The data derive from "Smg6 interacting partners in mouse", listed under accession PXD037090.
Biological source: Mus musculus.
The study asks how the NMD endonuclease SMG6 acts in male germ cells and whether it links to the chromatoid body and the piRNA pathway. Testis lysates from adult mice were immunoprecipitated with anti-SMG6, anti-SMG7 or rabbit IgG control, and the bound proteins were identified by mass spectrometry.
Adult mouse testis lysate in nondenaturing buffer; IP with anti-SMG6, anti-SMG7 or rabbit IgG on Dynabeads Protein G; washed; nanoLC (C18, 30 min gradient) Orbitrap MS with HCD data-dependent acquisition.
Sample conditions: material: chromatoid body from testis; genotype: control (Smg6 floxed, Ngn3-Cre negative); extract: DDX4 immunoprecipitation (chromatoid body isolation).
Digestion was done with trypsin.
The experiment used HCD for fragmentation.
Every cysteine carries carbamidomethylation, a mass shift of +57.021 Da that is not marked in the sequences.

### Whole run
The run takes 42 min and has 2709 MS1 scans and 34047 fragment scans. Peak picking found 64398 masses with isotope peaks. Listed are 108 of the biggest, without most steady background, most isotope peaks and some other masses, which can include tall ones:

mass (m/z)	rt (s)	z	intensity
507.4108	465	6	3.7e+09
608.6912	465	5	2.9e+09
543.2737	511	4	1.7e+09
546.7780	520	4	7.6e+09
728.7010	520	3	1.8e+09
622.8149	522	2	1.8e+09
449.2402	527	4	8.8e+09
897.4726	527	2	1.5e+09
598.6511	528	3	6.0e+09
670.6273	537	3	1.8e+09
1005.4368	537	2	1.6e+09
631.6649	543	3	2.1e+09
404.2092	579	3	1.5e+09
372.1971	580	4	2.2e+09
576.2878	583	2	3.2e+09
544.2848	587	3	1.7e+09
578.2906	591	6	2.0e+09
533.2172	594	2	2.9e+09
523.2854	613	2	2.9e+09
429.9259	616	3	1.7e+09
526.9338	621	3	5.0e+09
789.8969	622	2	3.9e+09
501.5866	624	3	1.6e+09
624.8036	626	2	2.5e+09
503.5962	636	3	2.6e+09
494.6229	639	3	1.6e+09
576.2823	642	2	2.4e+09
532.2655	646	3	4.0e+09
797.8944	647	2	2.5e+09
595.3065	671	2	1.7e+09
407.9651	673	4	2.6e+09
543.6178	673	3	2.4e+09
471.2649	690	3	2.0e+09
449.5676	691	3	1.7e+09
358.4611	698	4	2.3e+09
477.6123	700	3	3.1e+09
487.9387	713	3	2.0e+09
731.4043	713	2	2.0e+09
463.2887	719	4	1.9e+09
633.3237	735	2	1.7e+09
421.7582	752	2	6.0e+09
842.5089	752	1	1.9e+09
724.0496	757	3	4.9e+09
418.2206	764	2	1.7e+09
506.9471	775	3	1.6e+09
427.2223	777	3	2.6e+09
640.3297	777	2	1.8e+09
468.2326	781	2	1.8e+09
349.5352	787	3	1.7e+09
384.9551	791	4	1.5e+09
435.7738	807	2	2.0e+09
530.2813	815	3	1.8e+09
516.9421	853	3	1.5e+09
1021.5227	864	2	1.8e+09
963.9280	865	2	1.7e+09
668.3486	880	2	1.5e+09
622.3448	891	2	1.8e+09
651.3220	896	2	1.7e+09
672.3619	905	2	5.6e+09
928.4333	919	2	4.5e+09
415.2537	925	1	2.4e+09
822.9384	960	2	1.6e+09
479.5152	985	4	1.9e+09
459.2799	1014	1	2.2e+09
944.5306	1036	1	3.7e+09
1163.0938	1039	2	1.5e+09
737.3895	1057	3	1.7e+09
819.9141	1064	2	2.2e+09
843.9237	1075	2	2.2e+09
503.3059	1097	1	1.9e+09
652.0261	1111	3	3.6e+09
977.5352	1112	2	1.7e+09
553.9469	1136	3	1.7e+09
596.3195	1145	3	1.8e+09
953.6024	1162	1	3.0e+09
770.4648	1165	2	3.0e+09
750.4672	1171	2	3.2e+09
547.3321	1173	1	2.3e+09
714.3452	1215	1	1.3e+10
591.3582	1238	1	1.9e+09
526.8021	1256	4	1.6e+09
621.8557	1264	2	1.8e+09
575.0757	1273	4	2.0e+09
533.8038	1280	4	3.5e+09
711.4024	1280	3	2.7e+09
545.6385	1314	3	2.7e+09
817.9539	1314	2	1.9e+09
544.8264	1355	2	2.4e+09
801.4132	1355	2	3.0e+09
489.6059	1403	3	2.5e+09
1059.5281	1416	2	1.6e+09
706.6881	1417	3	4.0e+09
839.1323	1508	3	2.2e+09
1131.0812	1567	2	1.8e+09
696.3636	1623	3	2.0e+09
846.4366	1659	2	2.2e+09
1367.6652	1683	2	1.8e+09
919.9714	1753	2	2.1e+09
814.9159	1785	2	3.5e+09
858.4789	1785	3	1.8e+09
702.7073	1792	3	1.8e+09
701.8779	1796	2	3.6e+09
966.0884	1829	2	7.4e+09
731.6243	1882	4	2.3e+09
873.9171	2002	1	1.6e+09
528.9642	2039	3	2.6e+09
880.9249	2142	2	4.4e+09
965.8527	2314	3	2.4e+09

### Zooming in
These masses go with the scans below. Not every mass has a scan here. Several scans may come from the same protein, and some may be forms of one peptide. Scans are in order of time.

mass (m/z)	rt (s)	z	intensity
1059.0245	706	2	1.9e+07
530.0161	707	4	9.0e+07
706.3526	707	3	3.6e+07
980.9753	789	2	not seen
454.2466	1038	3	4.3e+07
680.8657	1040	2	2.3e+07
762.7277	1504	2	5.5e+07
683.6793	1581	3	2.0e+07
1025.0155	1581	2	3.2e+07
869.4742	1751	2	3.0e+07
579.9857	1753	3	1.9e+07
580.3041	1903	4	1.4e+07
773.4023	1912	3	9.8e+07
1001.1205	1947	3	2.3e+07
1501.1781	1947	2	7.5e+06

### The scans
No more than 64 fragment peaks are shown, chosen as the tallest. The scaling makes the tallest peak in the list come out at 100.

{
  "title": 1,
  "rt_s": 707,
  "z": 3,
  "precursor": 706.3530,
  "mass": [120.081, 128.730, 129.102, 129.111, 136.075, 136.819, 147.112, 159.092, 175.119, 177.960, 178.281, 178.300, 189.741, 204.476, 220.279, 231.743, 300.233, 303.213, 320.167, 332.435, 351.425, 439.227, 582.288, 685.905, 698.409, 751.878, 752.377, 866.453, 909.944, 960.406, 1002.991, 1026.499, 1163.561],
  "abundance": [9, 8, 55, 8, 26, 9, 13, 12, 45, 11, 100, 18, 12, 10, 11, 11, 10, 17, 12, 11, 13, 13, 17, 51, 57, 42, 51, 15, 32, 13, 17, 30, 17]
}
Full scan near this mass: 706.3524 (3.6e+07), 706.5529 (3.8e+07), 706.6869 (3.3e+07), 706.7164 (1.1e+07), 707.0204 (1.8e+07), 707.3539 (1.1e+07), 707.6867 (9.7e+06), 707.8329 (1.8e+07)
Interpretation: LGQSGTAPLEHCTAVYEKR
Conf.: highly likely
Not ruled out: none
From: Transketolase-like protein 2 (Tktl2, Q9D4D4)
Fragment annotation: 136.075 -> immonium Y | 175.119 -> y1 | 303.213 -> y2 | 582.288 -> y9++ | 751.878 -> y12++ | 752.377 -> y12++ isotope | 909.944 -> y16++ | 1026.499 -> y8 | 1163.561 -> y9

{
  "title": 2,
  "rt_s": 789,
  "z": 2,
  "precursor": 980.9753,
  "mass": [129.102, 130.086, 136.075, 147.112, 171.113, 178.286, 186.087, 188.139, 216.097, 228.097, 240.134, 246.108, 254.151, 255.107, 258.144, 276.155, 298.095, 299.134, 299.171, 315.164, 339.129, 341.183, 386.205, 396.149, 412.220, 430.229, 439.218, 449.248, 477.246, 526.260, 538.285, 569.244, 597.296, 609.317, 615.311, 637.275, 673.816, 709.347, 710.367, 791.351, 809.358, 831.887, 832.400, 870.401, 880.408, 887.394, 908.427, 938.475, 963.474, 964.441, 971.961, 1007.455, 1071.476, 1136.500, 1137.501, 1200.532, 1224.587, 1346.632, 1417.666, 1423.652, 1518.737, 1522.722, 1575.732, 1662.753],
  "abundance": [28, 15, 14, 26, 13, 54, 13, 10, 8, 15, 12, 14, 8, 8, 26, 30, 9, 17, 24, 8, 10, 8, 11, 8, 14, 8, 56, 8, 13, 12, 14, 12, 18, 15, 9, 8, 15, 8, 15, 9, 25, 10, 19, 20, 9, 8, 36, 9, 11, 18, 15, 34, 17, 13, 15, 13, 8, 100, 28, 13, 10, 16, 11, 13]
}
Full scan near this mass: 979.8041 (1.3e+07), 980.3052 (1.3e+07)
Against scan 1, this peptide measures about 156.10 Da lighter. Moved by the same mass, divided by the ion's charge: that scan's y2 to 147.112 (y1 here), y8 to 870.401 (y7 here), y9 to 1007.455 (y8 here), y12++ to 673.816 (y11++ here), y16++ to 831.887 (y15++ here).
Interpretation: LGQSGTAPLEHCTAVYEK
Conf.: almost certain
Not ruled out: none
From: Transketolase-like protein 2 (Tktl2, Q9D4D4)
Fragment annotation: 129.102 -> y1-H2O | 130.086 -> y1-NH3 | 136.075 -> immonium Y | 147.112 -> y1 | 171.113 -> b2 | 186.087 -> internal GQ | 216.097 -> internal QS | 228.097 -> internal SGT-H2O | 246.108 -> internal SGT | 258.144 -> y2-H2O | 276.155 -> y2 | 298.095 -> internal HC | 299.171 -> b3 | 386.205 -> b4 | 439.218 -> y3 | 477.246 -> internal PLEH | 526.260 -> b6-H2O | 538.285 -> y4 | 597.296 -> b7-H2O | 609.317 -> y5 | 615.311 -> b7 | 637.275 -> internal PLEHC | 673.816 -> y11++ | 709.347 -> y12++ | 710.367 -> y6 | 831.887 -> y15++ | 870.401 -> y7 | 887.394 -> y16-NH3++ | 971.961 -> precursor-H2O++ | 1007.455 -> y8 | 1136.500 -> y9 | 1137.501 -> y9 isotope | 1346.632 -> y11 | 1417.666 -> y12 | 1423.652 -> b14 | 1518.737 -> y13 | 1522.722 -> b15 | 1575.732 -> y14 | 1662.753 -> y15

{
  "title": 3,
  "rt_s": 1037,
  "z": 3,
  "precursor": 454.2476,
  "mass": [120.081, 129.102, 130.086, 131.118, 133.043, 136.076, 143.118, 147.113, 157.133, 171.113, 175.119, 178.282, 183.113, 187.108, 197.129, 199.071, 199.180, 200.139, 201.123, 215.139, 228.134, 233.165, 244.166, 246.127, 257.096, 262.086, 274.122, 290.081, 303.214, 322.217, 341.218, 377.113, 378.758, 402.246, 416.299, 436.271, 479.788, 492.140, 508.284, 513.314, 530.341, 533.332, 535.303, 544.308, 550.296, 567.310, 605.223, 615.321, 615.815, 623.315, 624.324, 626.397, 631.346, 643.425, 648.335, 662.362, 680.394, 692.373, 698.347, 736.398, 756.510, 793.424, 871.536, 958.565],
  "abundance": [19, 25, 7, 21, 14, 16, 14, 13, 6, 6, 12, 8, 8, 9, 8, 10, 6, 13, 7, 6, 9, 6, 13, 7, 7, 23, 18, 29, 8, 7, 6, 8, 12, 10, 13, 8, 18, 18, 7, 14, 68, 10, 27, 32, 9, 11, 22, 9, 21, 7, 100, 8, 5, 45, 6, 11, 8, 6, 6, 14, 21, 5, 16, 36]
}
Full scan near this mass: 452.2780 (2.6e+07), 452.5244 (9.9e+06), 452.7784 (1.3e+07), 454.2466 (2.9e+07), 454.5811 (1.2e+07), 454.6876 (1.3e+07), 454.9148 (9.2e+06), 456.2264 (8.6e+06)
Interpretation: ICESDLLNLRK
Conf.: almost certain
Not ruled out: none
From: Transketolase-like protein 2 (Tktl2, Q9D4D4)
Fragment annotation: 129.102 -> y1-H2O | 130.086 -> y1-NH3 | 133.043 -> immonium C(cam) | 147.113 -> y1 | 200.139 -> y3-NH3++ | 228.134 -> internal LN | 246.127 -> a2 | 262.086 -> internal CE-CO | 274.122 -> b2 | 290.081 -> internal CE | 303.214 -> y2 | 322.217 -> y5++ | 341.218 -> internal LLN | 377.113 -> internal CES | 378.758 -> y6++ | 416.299 -> y3 | 436.271 -> y7++ | 479.788 -> y8++ | 492.140 -> internal CESD | 513.314 -> y4-NH3 | 530.341 -> y4 | 535.303 -> y9-H2O++ | 544.308 -> y9++ | 605.223 -> b5 | 615.321 -> y10-H2O++ | 615.815 -> y10-NH3++ | 624.324 -> y10++ | 626.397 -> y5-NH3 | 643.425 -> y5 | 756.510 -> y6 | 871.536 -> y7 | 958.565 -> y8

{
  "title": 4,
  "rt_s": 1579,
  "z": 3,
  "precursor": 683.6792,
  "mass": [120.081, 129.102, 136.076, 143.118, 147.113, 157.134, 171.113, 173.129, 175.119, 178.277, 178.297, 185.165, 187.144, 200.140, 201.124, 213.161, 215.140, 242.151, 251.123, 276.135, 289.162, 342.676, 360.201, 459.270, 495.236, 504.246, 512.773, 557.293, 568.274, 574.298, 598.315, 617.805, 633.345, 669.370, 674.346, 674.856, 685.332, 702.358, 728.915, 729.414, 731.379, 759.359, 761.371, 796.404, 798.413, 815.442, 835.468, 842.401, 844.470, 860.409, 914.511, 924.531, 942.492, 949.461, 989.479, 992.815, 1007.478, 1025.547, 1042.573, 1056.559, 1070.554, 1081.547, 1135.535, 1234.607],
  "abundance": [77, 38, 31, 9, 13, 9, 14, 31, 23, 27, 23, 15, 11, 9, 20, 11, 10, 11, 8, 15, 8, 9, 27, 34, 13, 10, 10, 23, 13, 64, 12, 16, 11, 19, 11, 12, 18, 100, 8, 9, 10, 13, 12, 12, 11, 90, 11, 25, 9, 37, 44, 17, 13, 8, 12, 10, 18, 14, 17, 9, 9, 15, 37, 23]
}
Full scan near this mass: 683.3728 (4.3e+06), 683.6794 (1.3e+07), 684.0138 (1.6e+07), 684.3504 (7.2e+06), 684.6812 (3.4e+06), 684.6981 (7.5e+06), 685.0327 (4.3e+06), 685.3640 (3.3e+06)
Interpretation: DAKLESDTFQVLQDVANR
Conf.: almost certain
Not ruled out: none
From: a variant or close relative of Transketolase-like protein 2 (Tktl2, Q9D4D4)
Fragment annotation: 120.081 -> immonium F | 143.118 -> internal VA-CO | 171.113 -> internal VA | 175.119 -> y1 | 185.165 -> internal VL-CO | 200.140 -> internal AK | 213.161 -> internal VL | 242.151 -> internal LQ | 276.135 -> internal FQ | 289.162 -> y2 | 342.676 -> y6-H2O++ | 360.201 -> y3 | 459.270 -> y4 | 495.236 -> b9-H2O++ | 504.246 -> b9++ | 557.293 -> b5 | 568.274 -> b10++ | 574.298 -> y5 | 617.805 -> b11++ | 674.346 -> b12++ | 685.332 -> y6-NH3 | 702.358 -> y6 | 759.359 -> b7 | 798.413 -> y7-NH3 | 815.442 -> y7 | 842.401 -> b8-H2O | 860.409 -> b8 | 914.511 -> y8 | 989.479 -> b9-H2O | 1007.478 -> b9 | 1025.547 -> y9-NH3 | 1042.573 -> y9 | 1135.535 -> b10 | 1234.607 -> b11

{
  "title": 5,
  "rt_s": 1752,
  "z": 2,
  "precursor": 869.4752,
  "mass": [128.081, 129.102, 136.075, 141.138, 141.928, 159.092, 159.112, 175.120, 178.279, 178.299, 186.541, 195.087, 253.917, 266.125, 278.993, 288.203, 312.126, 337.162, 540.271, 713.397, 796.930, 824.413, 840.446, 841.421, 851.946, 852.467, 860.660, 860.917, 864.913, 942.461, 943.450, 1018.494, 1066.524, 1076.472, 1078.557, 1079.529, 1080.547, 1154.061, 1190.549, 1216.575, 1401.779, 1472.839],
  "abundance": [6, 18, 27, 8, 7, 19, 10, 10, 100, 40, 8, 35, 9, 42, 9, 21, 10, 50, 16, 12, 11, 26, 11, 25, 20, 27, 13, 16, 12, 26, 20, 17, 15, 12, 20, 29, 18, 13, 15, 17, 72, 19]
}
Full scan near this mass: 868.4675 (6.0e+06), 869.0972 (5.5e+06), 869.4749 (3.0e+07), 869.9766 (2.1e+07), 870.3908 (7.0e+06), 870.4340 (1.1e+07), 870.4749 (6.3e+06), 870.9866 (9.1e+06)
Interpretation: GHAAPILYAVWVEVGR
Conf.: highly likely
Not ruled out: none
From: Transketolase-like protein 2 (Tktl2, Q9D4D4)
Fragment annotation: 136.075 -> immonium Y | 159.092 -> immonium W | 175.120 -> y1 | 195.087 -> b2 | 266.125 -> b3 | 337.162 -> b4 | 1078.557 -> y9 | 1401.779 -> y12 | 1472.839 -> y13

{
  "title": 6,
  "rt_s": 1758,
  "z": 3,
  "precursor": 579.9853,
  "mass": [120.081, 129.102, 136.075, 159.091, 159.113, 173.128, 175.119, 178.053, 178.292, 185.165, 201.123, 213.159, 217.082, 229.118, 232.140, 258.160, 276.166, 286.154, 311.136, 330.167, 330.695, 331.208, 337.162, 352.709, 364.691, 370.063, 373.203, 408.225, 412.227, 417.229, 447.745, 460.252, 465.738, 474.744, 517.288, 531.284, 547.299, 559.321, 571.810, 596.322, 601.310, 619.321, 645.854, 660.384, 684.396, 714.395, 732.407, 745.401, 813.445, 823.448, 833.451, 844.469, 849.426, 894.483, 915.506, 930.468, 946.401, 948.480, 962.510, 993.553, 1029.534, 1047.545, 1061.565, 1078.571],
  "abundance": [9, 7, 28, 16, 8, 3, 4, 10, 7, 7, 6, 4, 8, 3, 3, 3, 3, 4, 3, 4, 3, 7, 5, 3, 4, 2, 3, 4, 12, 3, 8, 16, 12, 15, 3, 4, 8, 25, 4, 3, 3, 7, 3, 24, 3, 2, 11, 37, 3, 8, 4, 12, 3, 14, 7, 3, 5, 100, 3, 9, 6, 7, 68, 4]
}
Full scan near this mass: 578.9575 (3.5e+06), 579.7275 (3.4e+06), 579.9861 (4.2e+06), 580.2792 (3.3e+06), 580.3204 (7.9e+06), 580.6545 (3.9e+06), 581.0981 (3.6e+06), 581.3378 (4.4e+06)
The same neutral mass as scan 5, at another charge and at about the same time. Recurring here: that scan's b4, y1 and y9.
Interpretation: GHAAPILYAVWVEVGR
Conf.: almost certain
Not ruled out: none
From: Transketolase-like protein 2 (Tktl2, Q9D4D4)
Fragment annotation: 136.075 -> immonium Y | 159.091 -> immonium W | 175.119 -> y1 | 201.123 -> internal VE-CO | 229.118 -> internal VE | 232.140 -> y2 | 258.160 -> internal VW-CO | 286.154 -> internal VW | 330.695 -> b7++ | 331.208 -> y3 | 337.162 -> b4 | 364.691 -> y6-NH3++ | 373.203 -> y6++ | 412.227 -> b8++ | 447.745 -> b9++ | 460.252 -> y4 | 547.299 -> b6 | 559.321 -> y5 | 660.384 -> b7 | 745.401 -> y6 | 823.448 -> b8 | 844.469 -> y7 | 894.483 -> b9 | 915.506 -> y8 | 993.553 -> b10 | 1078.571 -> y9

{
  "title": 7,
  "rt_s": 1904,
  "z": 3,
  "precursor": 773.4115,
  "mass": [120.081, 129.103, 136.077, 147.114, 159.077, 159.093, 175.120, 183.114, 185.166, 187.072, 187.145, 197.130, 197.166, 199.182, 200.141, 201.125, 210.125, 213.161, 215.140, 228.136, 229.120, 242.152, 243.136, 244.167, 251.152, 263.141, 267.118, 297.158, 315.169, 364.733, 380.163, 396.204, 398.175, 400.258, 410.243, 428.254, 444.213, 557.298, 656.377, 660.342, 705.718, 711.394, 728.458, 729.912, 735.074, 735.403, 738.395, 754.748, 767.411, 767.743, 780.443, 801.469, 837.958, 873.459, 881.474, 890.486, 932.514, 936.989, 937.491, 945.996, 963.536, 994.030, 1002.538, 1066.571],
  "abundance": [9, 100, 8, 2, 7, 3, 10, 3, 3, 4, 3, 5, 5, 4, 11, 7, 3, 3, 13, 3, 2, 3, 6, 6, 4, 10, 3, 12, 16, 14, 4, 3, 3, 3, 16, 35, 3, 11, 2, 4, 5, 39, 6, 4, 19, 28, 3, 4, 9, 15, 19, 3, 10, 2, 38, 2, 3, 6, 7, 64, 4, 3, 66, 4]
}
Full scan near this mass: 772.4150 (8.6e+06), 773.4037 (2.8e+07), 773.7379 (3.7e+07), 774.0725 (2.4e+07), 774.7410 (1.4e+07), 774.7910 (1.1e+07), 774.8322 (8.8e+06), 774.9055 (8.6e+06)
Against scan 4, the neutral mass is about 269.20 Da heavier. The peaks in common include scan 4's b5 and y1. Shifted by that mass: scan 4's y4 to 728.458 (y6 here).
Interpretation: DAKLESDTFQVLQDVANRLR
Conf.: almost certain
Not ruled out: none
From: a variant or close relative of Transketolase-like protein 2 (Tktl2, Q9D4D4)
Fragment annotation: 120.081 -> immonium F | 159.077 -> a2 | 175.120 -> y1 | 185.166 -> internal VL-CO | 187.072 -> b2 | 200.141 -> internal AK | 213.161 -> internal VL | 215.140 -> internal LE-CO | 228.136 -> internal QV | 242.152 -> internal LQ | 243.136 -> internal LE | 297.158 -> b3-H2O | 315.169 -> b3 | 364.733 -> y6++ | 400.258 -> a4 | 410.243 -> b4-H2O | 428.254 -> b4 | 557.298 -> b5 | 656.377 -> y11++ | 711.394 -> y18+++ | 728.458 -> y6 | 729.912 -> y12++ | 735.074 -> y19+++ | 735.403 -> y19+++ isotope | 767.411 -> precursor-H2O+++ | 767.743 -> precursor-NH3+++ | 780.443 -> y13++ | 837.958 -> y14++ | 881.474 -> y15++ | 936.989 -> y16-H2O++ | 937.491 -> y16-H2O++ isotope | 945.996 -> y16++ | 994.030 -> y17-NH3++ | 1002.538 -> y17++

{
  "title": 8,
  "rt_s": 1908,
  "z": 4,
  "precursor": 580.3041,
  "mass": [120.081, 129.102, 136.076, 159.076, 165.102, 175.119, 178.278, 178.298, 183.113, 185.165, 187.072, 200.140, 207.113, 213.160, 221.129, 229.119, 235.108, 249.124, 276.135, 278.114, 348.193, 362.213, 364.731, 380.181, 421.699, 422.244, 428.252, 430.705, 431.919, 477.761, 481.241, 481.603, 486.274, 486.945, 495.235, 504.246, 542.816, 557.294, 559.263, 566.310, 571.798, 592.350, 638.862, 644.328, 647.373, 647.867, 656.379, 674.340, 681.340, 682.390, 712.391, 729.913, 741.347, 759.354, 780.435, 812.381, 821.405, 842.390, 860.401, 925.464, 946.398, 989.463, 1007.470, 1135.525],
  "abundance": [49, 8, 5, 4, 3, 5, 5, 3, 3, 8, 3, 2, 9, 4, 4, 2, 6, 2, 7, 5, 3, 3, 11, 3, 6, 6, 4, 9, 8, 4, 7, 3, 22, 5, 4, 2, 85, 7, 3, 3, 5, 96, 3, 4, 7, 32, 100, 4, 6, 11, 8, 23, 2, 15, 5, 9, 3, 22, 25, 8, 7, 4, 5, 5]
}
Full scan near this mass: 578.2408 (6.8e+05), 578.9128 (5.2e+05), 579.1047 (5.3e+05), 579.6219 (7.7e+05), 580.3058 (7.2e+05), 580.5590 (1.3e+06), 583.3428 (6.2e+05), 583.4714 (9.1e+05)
Same neutral mass as scan 7, in a different charge state and at about the same time. Shared peaks include that scan's b2, b4, b5, y1, y6++, y11++, y12++ and y13++.
Interpretation: DAKLESDTFQVLQDVANRLR
Conf.: highly likely
Not ruled out: none
From: a variant or close relative of Transketolase-like protein 2 (Tktl2, Q9D4D4)
Fragment annotation: 120.081 -> immonium F | 159.076 -> a2 | 175.119 -> y1 | 185.165 -> internal VL-CO | 187.072 -> b2 | 200.140 -> internal AK | 213.160 -> internal VL | 221.129 -> internal TF-CO | 249.124 -> internal TF | 276.135 -> internal FQ | 362.213 -> y9+++ | 364.731 -> y6++ | 380.181 -> b7++ | 421.699 -> b8-H2O++ | 422.244 -> y7++ | 428.252 -> b4 | 430.705 -> b8++ | 477.761 -> y8-NH3++ | 486.274 -> y8++ | 486.945 -> y12+++ | 495.235 -> b9-H2O++ | 542.816 -> y9++ | 557.294 -> b5 | 559.263 -> b10-H2O++ | 592.350 -> y10++ | 644.328 -> b6 | 647.373 -> y11-H2O++ | 647.867 -> y11-NH3++ | 656.379 -> y11++ | 674.340 -> b12++ | 729.913 -> y12++ | 741.347 -> b7-H2O | 759.354 -> b7 | 780.435 -> y13++ | 842.390 -> b8-H2O | 860.401 -> b8 | 989.463 -> b9-H2O | 1007.470 -> b9 | 1135.525 -> b10

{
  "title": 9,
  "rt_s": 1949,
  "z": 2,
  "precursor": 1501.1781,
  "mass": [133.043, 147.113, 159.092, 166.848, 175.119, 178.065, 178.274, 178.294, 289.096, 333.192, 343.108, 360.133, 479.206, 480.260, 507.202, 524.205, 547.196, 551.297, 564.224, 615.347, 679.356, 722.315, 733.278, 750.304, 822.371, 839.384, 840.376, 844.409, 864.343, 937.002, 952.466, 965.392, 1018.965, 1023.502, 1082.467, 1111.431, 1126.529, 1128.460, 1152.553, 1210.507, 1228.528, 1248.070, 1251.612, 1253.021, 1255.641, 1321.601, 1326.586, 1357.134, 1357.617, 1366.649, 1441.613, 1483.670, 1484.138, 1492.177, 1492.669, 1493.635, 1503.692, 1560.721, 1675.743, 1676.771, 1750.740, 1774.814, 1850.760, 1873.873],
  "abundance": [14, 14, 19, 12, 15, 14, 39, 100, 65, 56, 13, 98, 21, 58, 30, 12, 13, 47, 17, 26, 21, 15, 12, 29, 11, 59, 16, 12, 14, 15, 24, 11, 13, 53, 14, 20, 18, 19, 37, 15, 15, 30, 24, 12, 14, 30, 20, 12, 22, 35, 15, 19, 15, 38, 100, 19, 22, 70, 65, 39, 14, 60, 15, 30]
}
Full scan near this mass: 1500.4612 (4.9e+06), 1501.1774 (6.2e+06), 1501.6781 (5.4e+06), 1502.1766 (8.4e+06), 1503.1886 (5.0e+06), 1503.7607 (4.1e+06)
Interpretation: CQAFGWNTYVVDGHDVEALCQAFWK
Conf.: almost certain
Not ruled out: none
From: Transketolase-like protein 2 (Tktl2, Q9D4D4)
Fragment annotation: 133.043 -> a1 | 147.113 -> y1 | 159.092 -> immonium W | 289.096 -> b2 | 333.192 -> y2 | 343.108 -> b3-NH3 | 360.133 -> b3 | 479.206 -> a4 | 480.260 -> y3 | 507.202 -> b4 | 547.196 -> b5-NH3 | 551.297 -> y4 | 564.224 -> b5 | 679.356 -> y5 | 733.278 -> b6-NH3 | 750.304 -> b6 | 822.371 -> y6-NH3 | 839.384 -> y6 | 864.343 -> b7 | 952.466 -> y7 | 965.392 -> b8 | 1018.965 -> y17++ | 1023.502 -> y8 | 1111.431 -> b9-NH3 | 1126.529 -> y19++ | 1128.460 -> b9 | 1152.553 -> y9 | 1210.507 -> b10-NH3 | 1248.070 -> y21++ | 1251.612 -> y10 | 1253.021 -> b22-NH3++ | 1321.601 -> y22++ | 1326.586 -> b11 | 1357.134 -> y23++ | 1366.649 -> y11 | 1441.613 -> b12 | 1492.177 -> precursor-H2O++ | 1492.669 -> precursor-NH3++ | 1503.692 -> y12 | 1560.721 -> y13 | 1675.743 -> y14 | 1750.740 -> b15 | 1774.814 -> y15 | 1873.873 -> y16

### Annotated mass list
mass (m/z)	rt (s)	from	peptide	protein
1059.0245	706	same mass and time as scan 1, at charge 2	LGQSGTAPLEHCTAVYEKR	Tktl2
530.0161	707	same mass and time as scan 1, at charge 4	LGQSGTAPLEHCTAVYEKR	Tktl2
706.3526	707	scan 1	LGQSGTAPLEHCTAVYEKR	Tktl2
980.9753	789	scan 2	LGQSGTAPLEHCTAVYEK	Tktl2
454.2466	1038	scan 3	ICESDLLNLRK	Tktl2
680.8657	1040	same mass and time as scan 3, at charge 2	ICESDLLNLRK	Tktl2
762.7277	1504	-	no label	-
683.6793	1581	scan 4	DAKLESDTFQVLQDVANR	a variant or close relative of Tktl2
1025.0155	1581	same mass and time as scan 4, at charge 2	DAKLESDTFQVLQDVANR	a variant or close relative of Tktl2
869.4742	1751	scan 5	GHAAPILYAVWVEVGR	Tktl2
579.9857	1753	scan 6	GHAAPILYAVWVEVGR	Tktl2
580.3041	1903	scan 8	DAKLESDTFQVLQDVANRLR	a variant or close relative of Tktl2
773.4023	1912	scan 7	DAKLESDTFQVLQDVANRLR	a variant or close relative of Tktl2
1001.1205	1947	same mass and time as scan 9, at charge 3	CQAFGWNTYVVDGHDVEALCQAFWK	Tktl2
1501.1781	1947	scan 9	CQAFGWNTYVVDGHDVEALCQAFWK	Tktl2

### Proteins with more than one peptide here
- Scans 1, 2, 3, 4, 5, 6, 7, 8 and 9: 7 peptides of Transketolase-like protein 2 (Tktl2, Q9D4D4) or of its close relatives.